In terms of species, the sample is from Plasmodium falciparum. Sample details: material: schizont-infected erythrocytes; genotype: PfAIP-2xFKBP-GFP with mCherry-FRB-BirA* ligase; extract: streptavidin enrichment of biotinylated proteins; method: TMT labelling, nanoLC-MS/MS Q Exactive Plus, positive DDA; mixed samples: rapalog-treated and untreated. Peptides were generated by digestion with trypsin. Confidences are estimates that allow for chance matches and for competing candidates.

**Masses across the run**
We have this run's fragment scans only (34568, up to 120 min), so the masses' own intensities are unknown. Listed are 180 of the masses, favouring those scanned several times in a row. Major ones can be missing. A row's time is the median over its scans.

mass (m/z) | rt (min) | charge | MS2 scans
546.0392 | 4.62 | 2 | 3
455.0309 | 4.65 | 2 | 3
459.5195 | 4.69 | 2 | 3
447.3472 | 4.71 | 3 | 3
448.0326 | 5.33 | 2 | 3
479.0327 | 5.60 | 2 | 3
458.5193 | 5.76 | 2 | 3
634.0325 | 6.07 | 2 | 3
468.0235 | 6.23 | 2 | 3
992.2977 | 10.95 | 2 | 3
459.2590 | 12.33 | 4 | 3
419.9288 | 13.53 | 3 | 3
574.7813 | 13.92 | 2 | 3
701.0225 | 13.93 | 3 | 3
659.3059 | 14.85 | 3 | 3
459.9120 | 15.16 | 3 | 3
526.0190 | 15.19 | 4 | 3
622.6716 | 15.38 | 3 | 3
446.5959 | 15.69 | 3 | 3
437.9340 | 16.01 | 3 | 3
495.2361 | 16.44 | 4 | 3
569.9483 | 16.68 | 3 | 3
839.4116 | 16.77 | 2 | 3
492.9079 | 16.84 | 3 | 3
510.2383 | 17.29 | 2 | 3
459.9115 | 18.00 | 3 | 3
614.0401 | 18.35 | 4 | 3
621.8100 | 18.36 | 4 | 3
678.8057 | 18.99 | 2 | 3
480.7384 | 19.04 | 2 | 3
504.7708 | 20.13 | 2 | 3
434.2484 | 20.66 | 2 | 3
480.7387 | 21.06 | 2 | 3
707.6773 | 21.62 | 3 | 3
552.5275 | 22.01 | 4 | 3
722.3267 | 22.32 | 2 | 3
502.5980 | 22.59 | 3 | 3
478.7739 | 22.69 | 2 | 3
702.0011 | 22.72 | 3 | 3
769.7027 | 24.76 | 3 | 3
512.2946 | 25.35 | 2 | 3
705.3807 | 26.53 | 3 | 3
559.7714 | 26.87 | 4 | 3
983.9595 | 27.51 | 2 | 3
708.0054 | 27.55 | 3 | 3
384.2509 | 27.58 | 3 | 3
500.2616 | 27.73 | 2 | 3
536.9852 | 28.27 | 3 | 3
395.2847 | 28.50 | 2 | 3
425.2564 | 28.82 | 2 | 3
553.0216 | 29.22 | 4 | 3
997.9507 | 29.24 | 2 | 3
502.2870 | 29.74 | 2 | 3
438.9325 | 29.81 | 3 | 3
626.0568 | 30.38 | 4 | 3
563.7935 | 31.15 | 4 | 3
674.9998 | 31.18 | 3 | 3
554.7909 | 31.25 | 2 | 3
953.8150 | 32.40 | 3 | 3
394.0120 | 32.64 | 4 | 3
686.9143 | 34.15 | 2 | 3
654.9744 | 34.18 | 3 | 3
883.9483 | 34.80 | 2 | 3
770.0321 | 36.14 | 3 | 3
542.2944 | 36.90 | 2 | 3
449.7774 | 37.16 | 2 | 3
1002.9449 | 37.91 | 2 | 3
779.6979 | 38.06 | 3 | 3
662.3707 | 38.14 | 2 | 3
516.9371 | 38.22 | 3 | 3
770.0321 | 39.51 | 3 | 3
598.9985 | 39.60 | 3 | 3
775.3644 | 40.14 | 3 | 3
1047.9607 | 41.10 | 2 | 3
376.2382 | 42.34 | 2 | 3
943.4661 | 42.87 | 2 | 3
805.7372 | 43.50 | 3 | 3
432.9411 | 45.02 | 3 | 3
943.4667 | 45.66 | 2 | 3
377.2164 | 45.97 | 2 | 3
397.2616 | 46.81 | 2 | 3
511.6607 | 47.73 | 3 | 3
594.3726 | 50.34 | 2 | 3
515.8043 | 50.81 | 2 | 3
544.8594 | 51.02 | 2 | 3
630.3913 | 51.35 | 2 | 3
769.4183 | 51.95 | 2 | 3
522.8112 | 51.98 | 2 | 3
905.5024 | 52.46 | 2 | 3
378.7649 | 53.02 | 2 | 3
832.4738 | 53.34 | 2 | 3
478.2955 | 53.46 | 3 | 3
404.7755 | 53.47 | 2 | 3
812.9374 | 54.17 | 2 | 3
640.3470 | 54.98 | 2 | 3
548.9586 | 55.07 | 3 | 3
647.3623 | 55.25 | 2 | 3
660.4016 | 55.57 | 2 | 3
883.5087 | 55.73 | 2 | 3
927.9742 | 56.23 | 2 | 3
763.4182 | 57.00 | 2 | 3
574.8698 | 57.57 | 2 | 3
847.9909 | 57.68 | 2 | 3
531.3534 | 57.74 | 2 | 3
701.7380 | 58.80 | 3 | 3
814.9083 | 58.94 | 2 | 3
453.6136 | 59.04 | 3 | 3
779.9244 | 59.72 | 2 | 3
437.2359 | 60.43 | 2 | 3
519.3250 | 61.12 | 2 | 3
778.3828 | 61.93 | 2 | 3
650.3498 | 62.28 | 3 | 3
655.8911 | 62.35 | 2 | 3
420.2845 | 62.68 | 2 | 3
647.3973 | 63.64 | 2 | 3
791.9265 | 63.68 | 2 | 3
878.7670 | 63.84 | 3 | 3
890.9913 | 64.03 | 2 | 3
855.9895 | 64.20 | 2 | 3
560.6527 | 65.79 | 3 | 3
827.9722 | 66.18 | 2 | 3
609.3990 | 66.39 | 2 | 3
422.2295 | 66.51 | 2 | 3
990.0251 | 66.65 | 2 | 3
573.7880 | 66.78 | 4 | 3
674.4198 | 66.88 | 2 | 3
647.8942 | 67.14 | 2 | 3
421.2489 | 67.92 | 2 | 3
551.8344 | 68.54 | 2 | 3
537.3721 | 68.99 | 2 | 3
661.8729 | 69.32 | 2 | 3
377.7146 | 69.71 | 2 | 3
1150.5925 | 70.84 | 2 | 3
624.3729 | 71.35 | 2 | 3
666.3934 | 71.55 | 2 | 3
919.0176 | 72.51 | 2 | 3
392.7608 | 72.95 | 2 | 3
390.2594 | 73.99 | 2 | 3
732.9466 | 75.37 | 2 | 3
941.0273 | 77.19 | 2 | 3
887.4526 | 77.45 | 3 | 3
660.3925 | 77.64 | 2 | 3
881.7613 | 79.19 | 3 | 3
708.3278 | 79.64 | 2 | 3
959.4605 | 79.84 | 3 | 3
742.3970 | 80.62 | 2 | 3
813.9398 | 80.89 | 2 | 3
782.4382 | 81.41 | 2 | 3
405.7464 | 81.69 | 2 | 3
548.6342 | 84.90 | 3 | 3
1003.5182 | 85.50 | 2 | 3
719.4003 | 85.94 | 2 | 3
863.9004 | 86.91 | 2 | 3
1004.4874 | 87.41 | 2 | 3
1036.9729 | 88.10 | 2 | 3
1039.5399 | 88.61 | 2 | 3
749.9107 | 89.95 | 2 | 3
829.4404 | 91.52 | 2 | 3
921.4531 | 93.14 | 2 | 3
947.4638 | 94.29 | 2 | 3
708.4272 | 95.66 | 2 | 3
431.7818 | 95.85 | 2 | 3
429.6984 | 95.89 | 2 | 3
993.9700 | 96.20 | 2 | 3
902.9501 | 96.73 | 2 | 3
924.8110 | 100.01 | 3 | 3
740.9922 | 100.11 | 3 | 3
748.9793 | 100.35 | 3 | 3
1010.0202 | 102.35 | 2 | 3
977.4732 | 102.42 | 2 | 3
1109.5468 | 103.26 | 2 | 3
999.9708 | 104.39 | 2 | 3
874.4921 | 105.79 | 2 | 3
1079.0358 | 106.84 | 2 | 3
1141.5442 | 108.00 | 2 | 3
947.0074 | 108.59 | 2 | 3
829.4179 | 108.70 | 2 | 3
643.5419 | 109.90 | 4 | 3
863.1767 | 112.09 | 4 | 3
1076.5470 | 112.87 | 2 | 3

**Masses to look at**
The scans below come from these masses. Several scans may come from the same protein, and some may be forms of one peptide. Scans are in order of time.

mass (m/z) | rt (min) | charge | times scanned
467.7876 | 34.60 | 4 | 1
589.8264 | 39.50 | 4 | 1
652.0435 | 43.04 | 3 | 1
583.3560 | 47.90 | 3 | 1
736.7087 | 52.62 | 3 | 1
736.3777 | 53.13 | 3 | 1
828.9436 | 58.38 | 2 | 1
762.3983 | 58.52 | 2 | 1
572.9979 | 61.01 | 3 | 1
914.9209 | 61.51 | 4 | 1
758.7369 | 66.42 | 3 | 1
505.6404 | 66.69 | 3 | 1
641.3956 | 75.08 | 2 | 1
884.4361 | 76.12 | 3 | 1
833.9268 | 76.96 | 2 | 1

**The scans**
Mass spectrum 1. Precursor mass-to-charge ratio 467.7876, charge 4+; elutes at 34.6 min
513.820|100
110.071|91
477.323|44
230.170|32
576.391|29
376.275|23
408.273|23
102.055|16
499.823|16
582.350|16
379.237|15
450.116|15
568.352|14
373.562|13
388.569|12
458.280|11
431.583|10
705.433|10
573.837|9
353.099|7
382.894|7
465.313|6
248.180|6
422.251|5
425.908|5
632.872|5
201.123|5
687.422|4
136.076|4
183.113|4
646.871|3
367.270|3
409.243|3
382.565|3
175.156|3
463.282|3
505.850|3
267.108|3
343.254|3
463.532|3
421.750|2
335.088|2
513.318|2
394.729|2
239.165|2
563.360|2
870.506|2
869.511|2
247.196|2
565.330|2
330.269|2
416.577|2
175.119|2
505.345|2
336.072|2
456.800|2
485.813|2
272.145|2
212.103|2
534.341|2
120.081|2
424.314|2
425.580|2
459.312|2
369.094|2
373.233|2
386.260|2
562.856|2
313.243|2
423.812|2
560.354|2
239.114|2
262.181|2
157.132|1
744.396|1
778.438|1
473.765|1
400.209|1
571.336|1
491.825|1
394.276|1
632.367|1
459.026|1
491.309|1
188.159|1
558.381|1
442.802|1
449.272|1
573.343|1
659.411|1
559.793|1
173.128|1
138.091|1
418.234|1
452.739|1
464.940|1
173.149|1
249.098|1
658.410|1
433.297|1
Proposed sequence: [TMT6plex]-IDK[TMT6plex]PNHEVTK[TMT6plex]
Certainty: 99%
Fragment ions: y1 at 376.275, y2 at 477.323, y2^2 at 239.165, y3 at 576.391, y4 at 705.433, y5^2 at 421.750, b1 at 343.254, b2 at 458.280, b3^2 at 408.273, b4^2 at 456.800, b5^2 at 513.820, b6^2 at 582.350, b6^3 at 388.569, b7^2 at 646.871, b7^3 at 431.583, y2-H2O at 459.312, y3-H2O at 558.381, y4-H2O at 687.422, b6-H2O^2 at 573.343, b6-NH3^2 at 573.837, prec-H2O^4 at 463.282, prec-NH3^4 at 463.532, int(VT-CO) at 173.128, int(VT-H2O) at 183.113, int(VT) at 201.123, int(PN) at 212.103, int(HE-CO) at 239.114, int(HE-H2O) at 249.098, int(HE) at 267.108, E immonium at 102.055, H immonium at 110.071, cleaved tag at 230.170

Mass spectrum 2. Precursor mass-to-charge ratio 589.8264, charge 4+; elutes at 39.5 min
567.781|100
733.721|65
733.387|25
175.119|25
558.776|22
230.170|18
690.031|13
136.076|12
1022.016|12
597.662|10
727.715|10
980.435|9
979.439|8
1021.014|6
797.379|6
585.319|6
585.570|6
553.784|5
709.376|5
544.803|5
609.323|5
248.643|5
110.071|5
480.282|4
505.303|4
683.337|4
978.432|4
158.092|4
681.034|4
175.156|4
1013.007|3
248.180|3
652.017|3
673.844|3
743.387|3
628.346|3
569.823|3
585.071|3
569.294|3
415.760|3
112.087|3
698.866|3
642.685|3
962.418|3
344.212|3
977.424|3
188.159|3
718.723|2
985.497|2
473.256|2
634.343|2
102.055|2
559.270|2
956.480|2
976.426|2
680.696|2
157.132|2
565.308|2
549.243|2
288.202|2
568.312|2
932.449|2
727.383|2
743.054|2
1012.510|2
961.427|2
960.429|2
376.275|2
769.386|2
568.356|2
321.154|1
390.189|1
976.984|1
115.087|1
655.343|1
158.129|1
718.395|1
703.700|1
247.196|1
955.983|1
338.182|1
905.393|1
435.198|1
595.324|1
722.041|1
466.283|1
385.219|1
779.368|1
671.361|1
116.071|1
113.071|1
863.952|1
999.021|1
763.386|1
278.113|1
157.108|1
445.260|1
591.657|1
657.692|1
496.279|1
Proposed sequence: [TMT6plex]-NEK[TMT6plex]EEEESK[TMT6plex]YNIR picked at isotope +1
Certainty: 99%
Fragment ions: y1 at 175.119, y2 at 288.202, y4 at 565.308, y6^2 at 505.303, y7^2 at 569.823, y8^2 at 634.343, y9^2 at 698.866, y10^2 at 763.386, y11^3 at 628.346, y12^3 at 671.361, b1 at 344.212, b2 at 473.256, b3^2 at 415.760, b4^2 at 480.282, b5^2 at 544.803, b6^2 at 609.323, b7^2 at 673.844, b9^3 at 597.662, b10^3 at 652.017, b11^3 at 690.031, y1-H2O at 157.108, y1-NH3 at 158.092, y3-NH3 at 385.219, a2 at 445.260, prec-H2O^4 at 585.071, prec-NH3^4 at 585.319, E immonium at 102.055, R-NH3 immonium at 112.087, Y immonium at 136.076, cleaved tag at 230.170, prec-NH3^4 M+1 at 585.570

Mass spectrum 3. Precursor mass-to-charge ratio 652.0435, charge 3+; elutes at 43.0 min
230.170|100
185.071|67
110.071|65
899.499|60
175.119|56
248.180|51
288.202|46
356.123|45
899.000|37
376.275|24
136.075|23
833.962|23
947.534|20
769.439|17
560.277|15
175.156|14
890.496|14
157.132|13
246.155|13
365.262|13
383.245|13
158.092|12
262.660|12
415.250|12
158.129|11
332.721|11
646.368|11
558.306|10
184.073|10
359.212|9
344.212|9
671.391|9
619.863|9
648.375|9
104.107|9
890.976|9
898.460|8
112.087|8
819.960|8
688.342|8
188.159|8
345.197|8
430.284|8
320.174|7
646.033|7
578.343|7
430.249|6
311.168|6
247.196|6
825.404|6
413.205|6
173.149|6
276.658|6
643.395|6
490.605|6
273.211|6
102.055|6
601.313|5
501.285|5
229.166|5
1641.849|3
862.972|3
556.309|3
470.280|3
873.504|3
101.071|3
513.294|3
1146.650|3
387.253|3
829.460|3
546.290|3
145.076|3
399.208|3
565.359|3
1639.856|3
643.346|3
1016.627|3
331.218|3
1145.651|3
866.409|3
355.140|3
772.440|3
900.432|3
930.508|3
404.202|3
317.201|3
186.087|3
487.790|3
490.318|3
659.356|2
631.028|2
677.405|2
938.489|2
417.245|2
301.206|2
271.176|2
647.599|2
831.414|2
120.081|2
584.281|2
Proposed sequence: [TMT6plex]-EQNSHIK[TMT6plex]IEELR
Certainty: 99%
Fragment ions: y1 at 175.119, y2 at 288.202, y3 at 417.245, y4 at 546.290, y6 at 1016.627, y7^2 at 565.359, y9^2 at 677.405, b1 at 359.212, b3 at 601.313, b4 at 688.342, b5 at 825.404, b5^2 at 413.205, b6 at 938.489, b7^2 at 648.375, b9^2 at 769.439, b10^2 at 833.962, b11^2 at 890.496, y1-NH3 at 158.092, y2-NH3 at 271.176, b3-NH3 at 584.281, b5-H2O^2 at 404.202, a1 at 331.218, prec-H2O^3 at 646.033, prec-NH3^3 at 646.368, Q immonium at 101.071, E immonium at 102.055, H immonium at 110.071, R-NH3 immonium at 112.087, cleaved tag at 230.170

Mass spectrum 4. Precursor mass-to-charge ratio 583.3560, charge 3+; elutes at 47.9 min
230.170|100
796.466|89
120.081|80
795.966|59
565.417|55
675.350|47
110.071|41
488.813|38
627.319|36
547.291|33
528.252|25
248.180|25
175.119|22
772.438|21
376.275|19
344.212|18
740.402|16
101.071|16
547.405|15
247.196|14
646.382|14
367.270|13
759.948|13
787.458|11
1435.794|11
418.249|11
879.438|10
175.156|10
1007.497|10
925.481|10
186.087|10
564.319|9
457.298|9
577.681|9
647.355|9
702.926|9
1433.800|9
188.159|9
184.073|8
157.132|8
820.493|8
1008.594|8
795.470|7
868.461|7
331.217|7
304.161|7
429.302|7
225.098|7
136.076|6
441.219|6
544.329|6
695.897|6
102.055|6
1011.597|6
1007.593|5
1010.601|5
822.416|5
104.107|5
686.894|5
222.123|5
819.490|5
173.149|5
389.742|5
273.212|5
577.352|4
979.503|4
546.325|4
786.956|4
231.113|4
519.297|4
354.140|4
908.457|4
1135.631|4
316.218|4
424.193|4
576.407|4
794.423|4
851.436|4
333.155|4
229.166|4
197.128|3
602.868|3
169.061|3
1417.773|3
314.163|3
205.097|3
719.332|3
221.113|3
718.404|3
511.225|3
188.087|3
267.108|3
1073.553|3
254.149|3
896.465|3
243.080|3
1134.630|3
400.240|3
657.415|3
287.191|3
Proposed sequence: [TMT6plex]-NISLDNEK[TMT6plex]K[TMT6plex]
Certainty: 95%
Fragment ions: y1 at 376.275, y2^2 at 367.270, y4^2 at 488.813, y5^2 at 546.325, y6^2 at 602.868, y7^2 at 646.382, y8^2 at 702.926, b1 at 344.212, b2 at 457.298, b3 at 544.329, b4 at 657.415, b5 at 772.438, b8^2 at 686.894, a1 at 316.218, a2 at 429.302, prec-H2O^3 at 577.352, prec-NH3^3 at 577.681, E immonium at 102.055, cleaved tag at 230.170

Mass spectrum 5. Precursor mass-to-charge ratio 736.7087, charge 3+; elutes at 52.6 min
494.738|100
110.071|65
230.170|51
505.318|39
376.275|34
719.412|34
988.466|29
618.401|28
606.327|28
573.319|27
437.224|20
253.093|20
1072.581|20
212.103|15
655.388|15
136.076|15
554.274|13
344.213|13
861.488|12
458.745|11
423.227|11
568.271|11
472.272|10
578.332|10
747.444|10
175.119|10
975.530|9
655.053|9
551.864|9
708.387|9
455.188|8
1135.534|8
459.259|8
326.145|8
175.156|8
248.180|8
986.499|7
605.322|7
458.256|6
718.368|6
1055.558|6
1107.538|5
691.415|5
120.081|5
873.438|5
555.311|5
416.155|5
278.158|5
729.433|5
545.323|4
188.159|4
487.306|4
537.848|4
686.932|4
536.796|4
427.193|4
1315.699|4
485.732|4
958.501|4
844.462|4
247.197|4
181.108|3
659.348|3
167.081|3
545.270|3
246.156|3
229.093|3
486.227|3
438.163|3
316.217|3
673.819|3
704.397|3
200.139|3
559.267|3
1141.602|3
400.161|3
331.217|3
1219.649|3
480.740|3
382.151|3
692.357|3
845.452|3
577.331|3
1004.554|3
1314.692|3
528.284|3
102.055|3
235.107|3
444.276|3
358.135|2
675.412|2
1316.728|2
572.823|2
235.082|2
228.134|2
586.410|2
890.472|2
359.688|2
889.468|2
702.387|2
Proposed sequence: [TMT6plex]-NQTYHDFPNNEIEK[TMT6plex] picked at isotope +1
Certainty: 99%
Fragment ions: y1 at 376.275, y2 at 505.318, y3 at 618.401, y4 at 747.444, y5 at 861.488, y6 at 975.530, y7 at 1072.581, y7^2 at 536.796, y8 at 1219.649, b1 at 344.213, b2 at 472.272, b3 at 573.319, b5 at 873.438, b5^2 at 437.224, b6 at 988.466, b6^2 at 494.738, b7 at 1135.534, b7^2 at 568.271, b9^2 at 673.819, y2-H2O at 487.306, y4-H2O at 729.433, y5-NH3 at 844.462, y6-NH3 at 958.501, y7-NH3 at 1055.558, y7-NH3^2 at 528.284, b3-H2O at 555.311, b4-H2O at 718.368, b6-H2O^2 at 485.732, b6-NH3^2 at 486.227, b7-H2O^2 at 559.267, a1 at 316.217, a2 at 444.276, a3 at 545.323, a7 at 1107.538, int(PN) at 212.103, int(NN) at 229.093, int(HD) at 253.093, int(PNN) at 326.145, int(NNE) at 358.135, int(HDF) at 400.161, int(YHD) at 416.155, int(PNNE) at 455.188, E immonium at 102.055, H immonium at 110.071, F immonium at 120.081, Y immonium at 136.076, cleaved tag at 230.170

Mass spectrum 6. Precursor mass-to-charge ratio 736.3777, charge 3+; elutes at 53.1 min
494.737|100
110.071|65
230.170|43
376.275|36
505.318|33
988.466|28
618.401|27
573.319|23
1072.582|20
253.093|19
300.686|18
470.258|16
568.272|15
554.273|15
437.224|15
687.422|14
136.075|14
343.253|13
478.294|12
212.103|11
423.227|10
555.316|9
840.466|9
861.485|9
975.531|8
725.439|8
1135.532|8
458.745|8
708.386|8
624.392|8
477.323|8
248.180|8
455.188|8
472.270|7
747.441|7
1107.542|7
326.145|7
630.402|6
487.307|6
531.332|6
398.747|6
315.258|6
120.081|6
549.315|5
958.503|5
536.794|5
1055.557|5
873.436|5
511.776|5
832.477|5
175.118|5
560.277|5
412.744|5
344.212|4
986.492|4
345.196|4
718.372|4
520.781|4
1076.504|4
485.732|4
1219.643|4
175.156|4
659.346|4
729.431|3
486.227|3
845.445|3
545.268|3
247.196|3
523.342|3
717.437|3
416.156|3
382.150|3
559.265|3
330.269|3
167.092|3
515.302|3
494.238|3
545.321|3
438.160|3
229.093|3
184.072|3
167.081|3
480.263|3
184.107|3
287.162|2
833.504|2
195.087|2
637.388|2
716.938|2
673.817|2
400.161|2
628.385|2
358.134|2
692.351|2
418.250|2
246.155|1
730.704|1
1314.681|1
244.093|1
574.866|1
Proposed sequence: [TMT6plex]-NQTYHDFPNNEIEK[TMT6plex]
Certainty: 99%
Fragment ions: y1 at 376.275, y2 at 505.318, y3 at 618.401, y4 at 747.441, y5 at 861.485, y6 at 975.531, y7 at 1072.582, y7^2 at 536.794, y8 at 1219.643, b1 at 344.212, b2 at 472.270, b3 at 573.319, b5 at 873.436, b5^2 at 437.224, b6 at 988.466, b6^2 at 494.737, b7 at 1135.532, b7^2 at 568.272, b9^2 at 673.817, y2-H2O at 487.307, y4-H2O at 729.431, y6-NH3 at 958.503, y7-NH3 at 1055.557, b4-H2O at 718.372, b6-H2O^2 at 485.732, b6-NH3^2 at 486.227, b7-H2O^2 at 559.265, a3 at 545.321, a5 at 845.445, a7 at 1107.542, prec-NH3^3 at 730.704, int(PN-CO) at 184.107, int(PN) at 212.103, int(NN) at 229.093, int(NE) at 244.093, int(HD) at 253.093, int(PNN) at 326.145, int(NNE) at 358.134, int(HDF) at 400.161, int(YHD) at 416.156, int(PNNE) at 455.188, H immonium at 110.071, F immonium at 120.081, Y immonium at 136.075, cleaved tag at 230.170

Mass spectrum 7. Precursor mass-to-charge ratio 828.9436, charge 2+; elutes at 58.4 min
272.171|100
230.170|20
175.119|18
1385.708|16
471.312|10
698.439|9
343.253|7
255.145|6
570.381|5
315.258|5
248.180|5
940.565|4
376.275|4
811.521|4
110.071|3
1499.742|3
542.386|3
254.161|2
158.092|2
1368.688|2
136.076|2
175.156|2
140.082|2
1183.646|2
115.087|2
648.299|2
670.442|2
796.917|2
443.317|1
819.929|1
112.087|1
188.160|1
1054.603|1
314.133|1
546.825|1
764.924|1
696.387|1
Proposed sequence: [TMT6plex]-IQVQLENESDPR
Certainty: 99%
Fragment ions: y1 at 175.119, y2 at 272.171, b1 at 343.253, b2 at 471.312, b3 at 570.381, b4 at 698.439, b5 at 811.521, b6 at 940.565, b7 at 1054.603, b8 at 1183.646, b10 at 1385.708, y1-NH3 at 158.092, y2-H2O at 254.161, y2-NH3 at 255.145, b10-NH3 at 1368.688, a1 at 315.258, a2 at 443.317, a3 at 542.386, a4 at 670.442, prec-H2O^2 at 819.929, R-NH3 immonium at 112.087, cleaved tag at 230.170

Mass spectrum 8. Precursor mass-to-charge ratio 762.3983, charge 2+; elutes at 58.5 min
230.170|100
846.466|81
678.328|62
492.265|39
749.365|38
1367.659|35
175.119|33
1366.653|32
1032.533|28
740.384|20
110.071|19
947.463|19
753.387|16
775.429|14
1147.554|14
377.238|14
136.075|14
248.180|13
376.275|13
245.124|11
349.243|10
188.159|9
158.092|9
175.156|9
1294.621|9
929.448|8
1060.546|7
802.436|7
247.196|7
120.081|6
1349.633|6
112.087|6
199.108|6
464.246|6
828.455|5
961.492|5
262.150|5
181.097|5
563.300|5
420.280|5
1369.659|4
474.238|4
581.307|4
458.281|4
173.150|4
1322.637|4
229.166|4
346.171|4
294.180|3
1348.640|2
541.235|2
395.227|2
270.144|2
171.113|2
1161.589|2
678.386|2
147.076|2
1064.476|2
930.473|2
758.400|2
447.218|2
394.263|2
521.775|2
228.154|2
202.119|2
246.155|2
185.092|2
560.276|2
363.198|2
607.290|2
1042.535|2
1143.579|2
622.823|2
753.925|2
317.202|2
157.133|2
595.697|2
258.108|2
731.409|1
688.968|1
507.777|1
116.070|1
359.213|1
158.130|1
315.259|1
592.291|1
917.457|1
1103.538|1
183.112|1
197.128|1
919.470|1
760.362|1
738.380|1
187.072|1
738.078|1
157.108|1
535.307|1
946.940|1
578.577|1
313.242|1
Proposed sequence: [TMT6plex]-FDADAPTITTSR
Certainty: 99%
Fragment ions: y1 at 175.119, y2 at 262.150, y3 at 363.198, y4 at 464.246, y7 at 775.429, y8 at 846.466, y9 at 961.492, y10 at 1032.533, y11 at 1147.554, b1 at 377.238, b2 at 492.265, b3 at 563.300, b4 at 678.328, b5 at 749.365, b7 at 947.463, b8 at 1060.546, b9 at 1161.589, y1-H2O at 157.108, y1-NH3 at 158.092, y2-NH3 at 245.124, y3-NH3 at 346.171, y4-NH3 at 447.218, y7-NH3 at 758.400, y8-H2O at 828.455, b7-H2O at 929.448, b8-H2O at 1042.535, b9-H2O at 1143.579, a1 at 349.243, a3 at 535.307, a7 at 919.470, prec-H2O^2 at 753.387, int(PT-CO) at 171.113, int(PT-H2O) at 181.097, int(DA) at 187.072, int(PT) at 199.108, int(ADA) at 258.108, int(APT) at 270.144, R-NH3 immonium at 112.087, F immonium at 120.081, cleaved tag at 230.170

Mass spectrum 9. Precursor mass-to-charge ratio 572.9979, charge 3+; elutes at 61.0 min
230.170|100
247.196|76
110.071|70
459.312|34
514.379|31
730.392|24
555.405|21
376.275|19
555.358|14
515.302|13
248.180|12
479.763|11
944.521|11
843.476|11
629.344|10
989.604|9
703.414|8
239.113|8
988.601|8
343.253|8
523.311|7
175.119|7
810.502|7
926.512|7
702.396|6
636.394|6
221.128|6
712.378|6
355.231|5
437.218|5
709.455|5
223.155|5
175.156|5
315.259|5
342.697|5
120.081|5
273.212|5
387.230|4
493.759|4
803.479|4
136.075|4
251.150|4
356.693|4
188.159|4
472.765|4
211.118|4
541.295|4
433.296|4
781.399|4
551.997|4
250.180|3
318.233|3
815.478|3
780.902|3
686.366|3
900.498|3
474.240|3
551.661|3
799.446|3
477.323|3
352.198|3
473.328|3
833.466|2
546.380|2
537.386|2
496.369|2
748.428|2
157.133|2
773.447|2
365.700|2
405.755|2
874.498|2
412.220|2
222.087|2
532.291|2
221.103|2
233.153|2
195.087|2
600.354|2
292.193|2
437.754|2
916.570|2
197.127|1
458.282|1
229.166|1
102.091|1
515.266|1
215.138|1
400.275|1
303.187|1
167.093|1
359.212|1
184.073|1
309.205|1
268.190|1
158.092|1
Proposed sequence: [TMT6plex]-IGDNTITHLM[Oxidation]K[TMT6plex]
Certainty: 99%
Fragment ions: y1 at 376.275, y2 at 523.311, y3 at 636.394, y4 at 773.447, y4^2 at 387.230, y5 at 874.498, y5^2 at 437.754, b1 at 343.253, b2 at 400.275, b3 at 515.302, b4 at 629.344, b5 at 730.392, b6 at 843.476, b7 at 944.521, b8^2 at 541.295, y2-CH4SO at 459.312, y4-CH4SO at 709.455, y4-CH4SO^2 at 355.231, y5-CH4SO at 810.502, y5-CH4SO^2 at 405.755, b5-H2O at 712.378, b7-H2O at 926.512, b8-H2O^2 at 532.291, a1 at 315.259, a5 at 702.396, a6 at 815.478, prec-CH4SO^3 at 551.661, int(ITH) at 352.198, H immonium at 110.071, cleaved tag at 230.170, prec-CH4SO^3 M+1 at 551.997

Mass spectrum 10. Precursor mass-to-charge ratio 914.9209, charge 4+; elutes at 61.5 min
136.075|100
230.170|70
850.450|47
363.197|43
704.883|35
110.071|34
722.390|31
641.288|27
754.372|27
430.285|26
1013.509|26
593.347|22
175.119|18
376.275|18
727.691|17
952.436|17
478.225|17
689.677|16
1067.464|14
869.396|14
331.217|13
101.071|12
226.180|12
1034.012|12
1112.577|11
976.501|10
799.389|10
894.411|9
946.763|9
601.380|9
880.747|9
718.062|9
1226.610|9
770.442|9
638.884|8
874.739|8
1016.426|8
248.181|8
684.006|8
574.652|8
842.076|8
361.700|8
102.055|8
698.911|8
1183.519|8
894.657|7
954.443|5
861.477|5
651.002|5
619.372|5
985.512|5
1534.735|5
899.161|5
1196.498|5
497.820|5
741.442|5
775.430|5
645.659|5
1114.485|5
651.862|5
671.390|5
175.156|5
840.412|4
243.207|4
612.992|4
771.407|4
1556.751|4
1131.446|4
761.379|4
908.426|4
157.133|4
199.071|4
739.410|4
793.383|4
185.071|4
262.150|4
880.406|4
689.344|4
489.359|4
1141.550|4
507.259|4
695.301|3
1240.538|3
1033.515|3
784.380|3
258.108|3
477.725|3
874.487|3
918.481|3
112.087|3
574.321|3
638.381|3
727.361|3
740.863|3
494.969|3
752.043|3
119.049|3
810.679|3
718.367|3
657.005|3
Proposed sequence: [TMT6plex]-TVYEQYVNHK[TMT6plex]DDN[Deamidated]NTNEDM[Oxidation]DLYDTSR picked at isotope +2
Certainty: 50%
Alternatives: [TMT6plex]-TVYEQYVN[Deamidated]HK[TMT6plex]DDNNTNEDM[Oxidation]DLYDTSR picked at isotope +2 (prob. 15%); [TMT6plex]-TVYEQYVNHK[TMT6plex]DDNN[Deamidated]TNEDM[Oxidation]DLYDTSR picked at isotope +2 (prob. 10%); [TMT6plex]-TVYEQYVNHK[TMT6plex]DDNNTN[Deamidated]EDM[Oxidation]DLYDTSR picked at isotope +2 (prob. 5%); another sequence or form (prob. 20%)
Fragment ions, assuming the first: y1 at 175.119, y2 at 262.150, y3 at 363.197, y4 at 478.225, y5 at 641.288, y6 at 754.372, y7 at 869.396, y8 at 1016.426, b1 at 331.217, b2 at 430.285, b3 at 593.347, b4 at 722.390, b5 at 850.450, b6 at 1013.509, b7 at 1112.577, b8 at 1226.610, b10^3 at 574.321, b11^2 at 918.481, b12^3 at 651.002, b13^2 at 1033.515, b13^3 at 689.344, b14^3 at 727.361, b17^3 at 842.076, b18^3 at 880.406, y8-CH4SO at 952.436, y9-CH4SO at 1067.464, y10-CH4SO at 1196.498, a6 at 985.512, int(EQ) at 258.108, Q immonium at 101.071, E immonium at 102.055, H immonium at 110.071, R-NH3 immonium at 112.087, Y immonium at 136.075, cleaved tag at 230.170, b10^3 M+1 at 574.652, b13^3 M+1 at 689.677, b14^3 M+1 at 727.691, b18^3 M+1 at 880.747, b13^2 M+1 at 1034.012

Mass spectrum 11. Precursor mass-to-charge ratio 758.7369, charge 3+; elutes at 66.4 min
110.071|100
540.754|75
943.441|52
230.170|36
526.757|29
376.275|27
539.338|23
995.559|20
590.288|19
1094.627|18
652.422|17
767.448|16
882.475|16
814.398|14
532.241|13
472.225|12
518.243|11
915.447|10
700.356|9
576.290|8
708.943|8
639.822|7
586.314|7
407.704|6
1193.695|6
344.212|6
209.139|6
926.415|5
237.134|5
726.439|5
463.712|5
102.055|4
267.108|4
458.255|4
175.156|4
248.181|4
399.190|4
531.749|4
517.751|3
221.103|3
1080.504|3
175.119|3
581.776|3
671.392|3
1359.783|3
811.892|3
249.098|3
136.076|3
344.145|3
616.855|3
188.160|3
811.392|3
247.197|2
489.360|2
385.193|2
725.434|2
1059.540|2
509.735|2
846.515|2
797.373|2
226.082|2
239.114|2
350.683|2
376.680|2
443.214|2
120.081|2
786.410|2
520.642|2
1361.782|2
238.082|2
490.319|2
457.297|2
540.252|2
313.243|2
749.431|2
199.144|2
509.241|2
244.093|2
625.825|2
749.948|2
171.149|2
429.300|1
Proposed sequence: [TMT6plex]-NNQNNEHVVLDDIYK[TMT6plex] picked at isotope +1
Certainty: 99%
Fragment ions: y1 at 376.275, y2 at 539.338, y3 at 652.422, y4 at 767.448, y5 at 882.475, y6 at 995.559, y7 at 1094.627, y8 at 1193.695, b1 at 344.212, b2 at 458.255, b3 at 586.314, b4 at 700.356, b5 at 814.398, b6 at 943.441, b7 at 1080.504, b7^2 at 540.754, b8^2 at 590.288, b9^2 at 639.822, b12^2 at 811.392, y4-H2O at 749.431, b5-NH3 at 797.373, b6-NH3 at 926.415, b7-H2O^2 at 531.749, b7-NH3^2 at 532.241, b8-NH3^2 at 581.776, a6 at 915.447, int(VV-CO) at 171.149, int(VV) at 199.144, int(HV-CO) at 209.139, int(NE-H2O) at 226.082, int(HV) at 237.134, int(EH-CO) at 239.114, int(NE) at 244.093, int(EH-H2O) at 249.098, int(EH) at 267.108, int(LDD) at 344.145, int(VLDD) at 443.214, E immonium at 102.055, H immonium at 110.071, Y immonium at 136.076, cleaved tag at 230.170, b12^2 M+1 at 811.892

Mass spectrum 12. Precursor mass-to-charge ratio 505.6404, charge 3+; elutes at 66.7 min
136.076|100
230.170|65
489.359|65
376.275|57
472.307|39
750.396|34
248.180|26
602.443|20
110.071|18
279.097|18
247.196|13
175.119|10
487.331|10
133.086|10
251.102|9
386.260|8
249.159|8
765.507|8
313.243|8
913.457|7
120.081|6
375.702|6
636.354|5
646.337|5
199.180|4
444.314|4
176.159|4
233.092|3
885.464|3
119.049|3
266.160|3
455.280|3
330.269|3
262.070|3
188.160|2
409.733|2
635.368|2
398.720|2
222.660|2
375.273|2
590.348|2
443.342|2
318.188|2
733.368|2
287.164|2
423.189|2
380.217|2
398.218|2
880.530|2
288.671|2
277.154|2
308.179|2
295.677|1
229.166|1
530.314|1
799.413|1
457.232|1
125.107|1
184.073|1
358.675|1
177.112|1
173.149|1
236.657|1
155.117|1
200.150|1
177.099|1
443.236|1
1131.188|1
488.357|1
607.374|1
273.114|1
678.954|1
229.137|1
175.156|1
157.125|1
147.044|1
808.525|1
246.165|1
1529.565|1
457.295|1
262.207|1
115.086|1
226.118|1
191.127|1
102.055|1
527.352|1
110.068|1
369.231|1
Proposed sequence: NK[TMT6plex]YDYLLK[TMT6plex]
Certainty: 50%
Alternatives: NK[TMT6plex]YDYILK[TMT6plex] (prob. 50%)
Fragment ions, assuming the first: y1 at 376.275, y2 at 489.359, y3 at 602.443, y4 at 765.507, y5 at 880.530, b2 at 472.307, b2^2 at 236.657, b3 at 635.368, b3^2 at 318.188, b4 at 750.396, b4^2 at 375.702, b5 at 913.457, b5^2 at 457.232, b2-NH3 at 455.280, b4-NH3 at 733.368, a2 at 444.314, a3 at 607.374, a5 at 885.464, int(YL-CO) at 249.159, int(YD-CO) at 251.102, int(YL) at 277.154, int(YD) at 279.097, int(K[TMT6plex]YD) at 636.354, int(K[TMT6plex]YDY) at 799.413, Y immonium at 136.076, cleaved tag at 230.170

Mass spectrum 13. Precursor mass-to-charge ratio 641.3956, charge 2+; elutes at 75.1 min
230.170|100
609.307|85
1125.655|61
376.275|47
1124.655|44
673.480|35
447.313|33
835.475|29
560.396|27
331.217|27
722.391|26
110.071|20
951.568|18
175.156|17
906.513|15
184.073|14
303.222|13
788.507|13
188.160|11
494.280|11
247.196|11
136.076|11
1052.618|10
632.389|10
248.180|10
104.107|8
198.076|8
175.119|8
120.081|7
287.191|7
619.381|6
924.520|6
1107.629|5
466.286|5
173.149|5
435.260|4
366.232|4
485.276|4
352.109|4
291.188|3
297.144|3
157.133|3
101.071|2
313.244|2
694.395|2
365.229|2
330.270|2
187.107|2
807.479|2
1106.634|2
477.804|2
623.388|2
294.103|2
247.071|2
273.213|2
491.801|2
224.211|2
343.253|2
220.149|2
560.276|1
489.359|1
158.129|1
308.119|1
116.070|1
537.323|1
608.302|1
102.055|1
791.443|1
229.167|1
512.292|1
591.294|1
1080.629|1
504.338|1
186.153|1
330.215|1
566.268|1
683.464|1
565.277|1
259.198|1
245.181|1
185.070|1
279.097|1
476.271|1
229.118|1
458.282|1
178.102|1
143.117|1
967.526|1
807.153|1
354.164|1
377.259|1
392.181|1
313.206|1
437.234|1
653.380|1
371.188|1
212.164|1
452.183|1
Proposed sequence: [TMT6plex]-TYDILAK[TMT6plex]
Certainty: 98%
Fragment ions: y1 at 376.275, y2 at 447.313, y3 at 560.396, y4 at 673.480, y5 at 788.507, y6 at 951.568, b1 at 331.217, b2 at 494.280, b3 at 609.307, b4 at 722.391, b5 at 835.475, b6 at 906.513, b2-H2O at 476.271, b3-H2O at 591.294, a1 at 303.222, a2 at 466.286, a4 at 694.395, a5 at 807.479, prec-H2O^2 at 632.389, int(DI) at 229.118, int(YD) at 279.097, int(YDI) at 392.181, Y immonium at 136.076, cleaved tag at 230.170

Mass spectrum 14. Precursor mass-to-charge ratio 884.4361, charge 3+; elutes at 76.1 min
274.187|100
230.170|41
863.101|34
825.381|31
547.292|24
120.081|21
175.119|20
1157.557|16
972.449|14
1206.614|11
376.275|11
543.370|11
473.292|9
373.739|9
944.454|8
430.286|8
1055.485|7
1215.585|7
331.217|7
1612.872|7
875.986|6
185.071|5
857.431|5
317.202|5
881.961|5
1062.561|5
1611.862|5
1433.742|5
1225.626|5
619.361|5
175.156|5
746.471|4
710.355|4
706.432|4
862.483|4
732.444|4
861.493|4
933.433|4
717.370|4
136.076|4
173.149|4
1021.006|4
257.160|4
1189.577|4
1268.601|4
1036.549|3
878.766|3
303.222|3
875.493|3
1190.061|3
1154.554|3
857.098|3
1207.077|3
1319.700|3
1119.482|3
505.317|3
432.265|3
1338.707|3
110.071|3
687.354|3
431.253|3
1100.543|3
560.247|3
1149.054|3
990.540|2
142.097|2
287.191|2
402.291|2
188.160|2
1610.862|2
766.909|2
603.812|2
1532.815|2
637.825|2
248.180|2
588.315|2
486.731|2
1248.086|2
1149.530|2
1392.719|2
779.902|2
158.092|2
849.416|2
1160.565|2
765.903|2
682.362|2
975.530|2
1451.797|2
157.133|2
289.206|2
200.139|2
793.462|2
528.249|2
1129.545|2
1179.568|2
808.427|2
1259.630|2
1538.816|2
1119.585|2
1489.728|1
Proposed sequence: [TMT6plex]-TTDYDFM[Oxidation]VNISEEDK[TMT6plex]DVR
Certainty: 99%
Fragment ions: y1 at 175.119, y2 at 274.187, y4 at 746.471, y4^2 at 373.739, y5 at 861.493, y5^2 at 431.253, y6 at 990.540, y7 at 1119.585, y8 at 1206.614, y8^2 at 603.812, y9 at 1319.700, y10 at 1433.742, y10^2 at 717.370, y11 at 1532.815, y11^2 at 766.909, b1 at 331.217, b2 at 432.265, b3 at 547.292, b4 at 710.355, b5 at 825.381, b6 at 972.449, b7 at 1119.482, y1-NH3 at 158.092, y2-NH3 at 257.160, b7-CH4SO at 1055.485, b8-CH4SO at 1154.554, b9-CH4SO at 1268.601, a1 at 303.222, a4 at 682.362, a6 at 944.454, prec-CH4SO^3 at 863.101, prec-NH3^3 at 878.766, int(DK[TMT6plex]) at 473.292, int(DK[TMT6plex]D) at 588.315, F immonium at 120.081, Y immonium at 136.076, cleaved tag at 230.170

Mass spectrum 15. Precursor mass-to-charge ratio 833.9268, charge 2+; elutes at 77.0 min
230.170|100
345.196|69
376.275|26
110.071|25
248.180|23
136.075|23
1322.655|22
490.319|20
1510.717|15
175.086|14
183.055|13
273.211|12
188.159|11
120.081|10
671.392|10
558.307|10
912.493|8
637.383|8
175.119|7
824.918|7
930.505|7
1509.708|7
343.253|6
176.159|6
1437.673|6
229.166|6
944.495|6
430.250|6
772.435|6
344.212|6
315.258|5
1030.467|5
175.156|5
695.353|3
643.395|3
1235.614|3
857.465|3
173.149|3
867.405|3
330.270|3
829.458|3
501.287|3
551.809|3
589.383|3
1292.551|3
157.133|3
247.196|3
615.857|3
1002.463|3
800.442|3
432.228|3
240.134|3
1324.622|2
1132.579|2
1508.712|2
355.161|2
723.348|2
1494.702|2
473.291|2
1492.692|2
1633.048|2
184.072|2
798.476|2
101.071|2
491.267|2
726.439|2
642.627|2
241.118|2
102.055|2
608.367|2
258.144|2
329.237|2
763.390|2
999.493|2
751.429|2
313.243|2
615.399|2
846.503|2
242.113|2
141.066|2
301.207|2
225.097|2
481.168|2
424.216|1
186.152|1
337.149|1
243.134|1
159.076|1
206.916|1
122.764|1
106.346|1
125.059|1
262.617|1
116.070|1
Proposed sequence: [TMT6plex]-N[Deamidated]SSGFSGYFNK[TMT6plex]
Certainty: 99%
Fragment ions: y1 at 376.275, y2 at 490.319, y3 at 637.383, y4 at 800.442, y5 at 857.465, y6 at 944.495, y9 at 1235.614, y10 at 1322.655, b1 at 345.196, b2 at 432.228, b5 at 723.348, b7 at 867.405, b8 at 1030.467, y2-NH3 at 473.291, a3 at 491.267, a5 at 695.353, a8 at 1002.463, prec-H2O^2 at 824.918, F immonium at 120.081, Y immonium at 136.075, cleaved tag at 230.170

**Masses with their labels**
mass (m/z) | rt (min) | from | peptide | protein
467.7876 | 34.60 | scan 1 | [TMT6plex]-IDK[TMT6plex]PNHEVTK[TMT6plex] | Rab18
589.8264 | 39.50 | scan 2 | [TMT6plex]-NEK[TMT6plex]EEEESK[TMT6plex]YNIR picked at isotope +1 | MMS19-like protein, putative (C0H4C6)
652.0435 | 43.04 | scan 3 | [TMT6plex]-EQNSHIK[TMT6plex]IEELR | Uncharacterized protein (B9ZSI9)
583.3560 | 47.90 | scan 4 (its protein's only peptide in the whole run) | [TMT6plex]-NISLDNEK[TMT6plex]K[TMT6plex] | HD superfamily phosphohydrolase protein, putative (Q8I533) (rests on one peptide)
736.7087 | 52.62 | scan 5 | [TMT6plex]-NQTYHDFPNNEIEK[TMT6plex] picked at isotope +1 | Vesicle-fusing ATPase (O77313)
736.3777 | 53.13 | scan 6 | [TMT6plex]-NQTYHDFPNNEIEK[TMT6plex] | Vesicle-fusing ATPase (O77313)
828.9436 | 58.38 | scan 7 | [TMT6plex]-IQVQLENESDPR | MMS19-like protein, putative (C0H4C6)
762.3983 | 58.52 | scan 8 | [TMT6plex]-FDADAPTITTSR | GPI ethanolamine phosphate transferase 3, putative (Q8I5R4)
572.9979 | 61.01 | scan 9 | [TMT6plex]-IGDNTITHLM[Oxidation]K[TMT6plex] | GPI ethanolamine phosphate transferase 3, putative (Q8I5R4)
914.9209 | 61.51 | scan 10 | [TMT6plex]-TVYEQYVNHK[TMT6plex]DDN[Deamidated]NTNEDM[Oxidation]DLYDTSR picked at isotope +2 (uncertain) | Uncharacterized protein (A0A5K1K8Z2)
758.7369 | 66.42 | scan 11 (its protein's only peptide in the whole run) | [TMT6plex]-NNQNNEHVVLDDIYK[TMT6plex] picked at isotope +1 | CSTF domain-containing protein, putative (Q8I0W1) (rests on one peptide)
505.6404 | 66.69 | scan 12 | NK[TMT6plex]YDYLLK[TMT6plex] (I or L uncertain) | Rab18
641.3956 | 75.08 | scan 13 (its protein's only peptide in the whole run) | [TMT6plex]-TYDILAK[TMT6plex] | Armadillo repeat protein (Q8IKR2) (rests on one peptide)
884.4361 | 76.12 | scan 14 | [TMT6plex]-TTDYDFM[Oxidation]VNISEEDK[TMT6plex]DVR | Uncharacterized protein (A0A5K1K8Z2)
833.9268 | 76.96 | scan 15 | [TMT6plex]-N[Deamidated]SSGFSGYFNK[TMT6plex] | Vesicle-fusing ATPase (O77313)

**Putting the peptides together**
- Scans 1 and 12: 2 peptides of Rab18 GTPase (Rab18, Q8T324). These scans cover residues 5-12 and 126-135 of its 201 residues.
- Scans 2 and 7: 2 peptides of MMS19-like protein, putative (PF3D7_0505000, C0H4C6). These scans cover residues 442-453 and 1005-1017 of its 2975 residues.
- Scans 5, 6 and 15: 2 peptides of Vesicle-fusing ATPase (PF3D7_0303000, O77313). These scans cover residues 180-190 and 717-730 of its 783 residues.
- Scans 8 and 9: 2 peptides of GPI ethanolamine phosphate transferase 3, putative (PF3D7_1214100, Q8I5R4). These scans cover residues 168-179 and 222-232 of its 1373 residues.
- Scans 10 and 14: 2 peptides of Uncharacterized protein (PF3D7_1348600, A0A5K1K8Z2). These scans cover residues 56-73 and 266-291 of its 371 residues.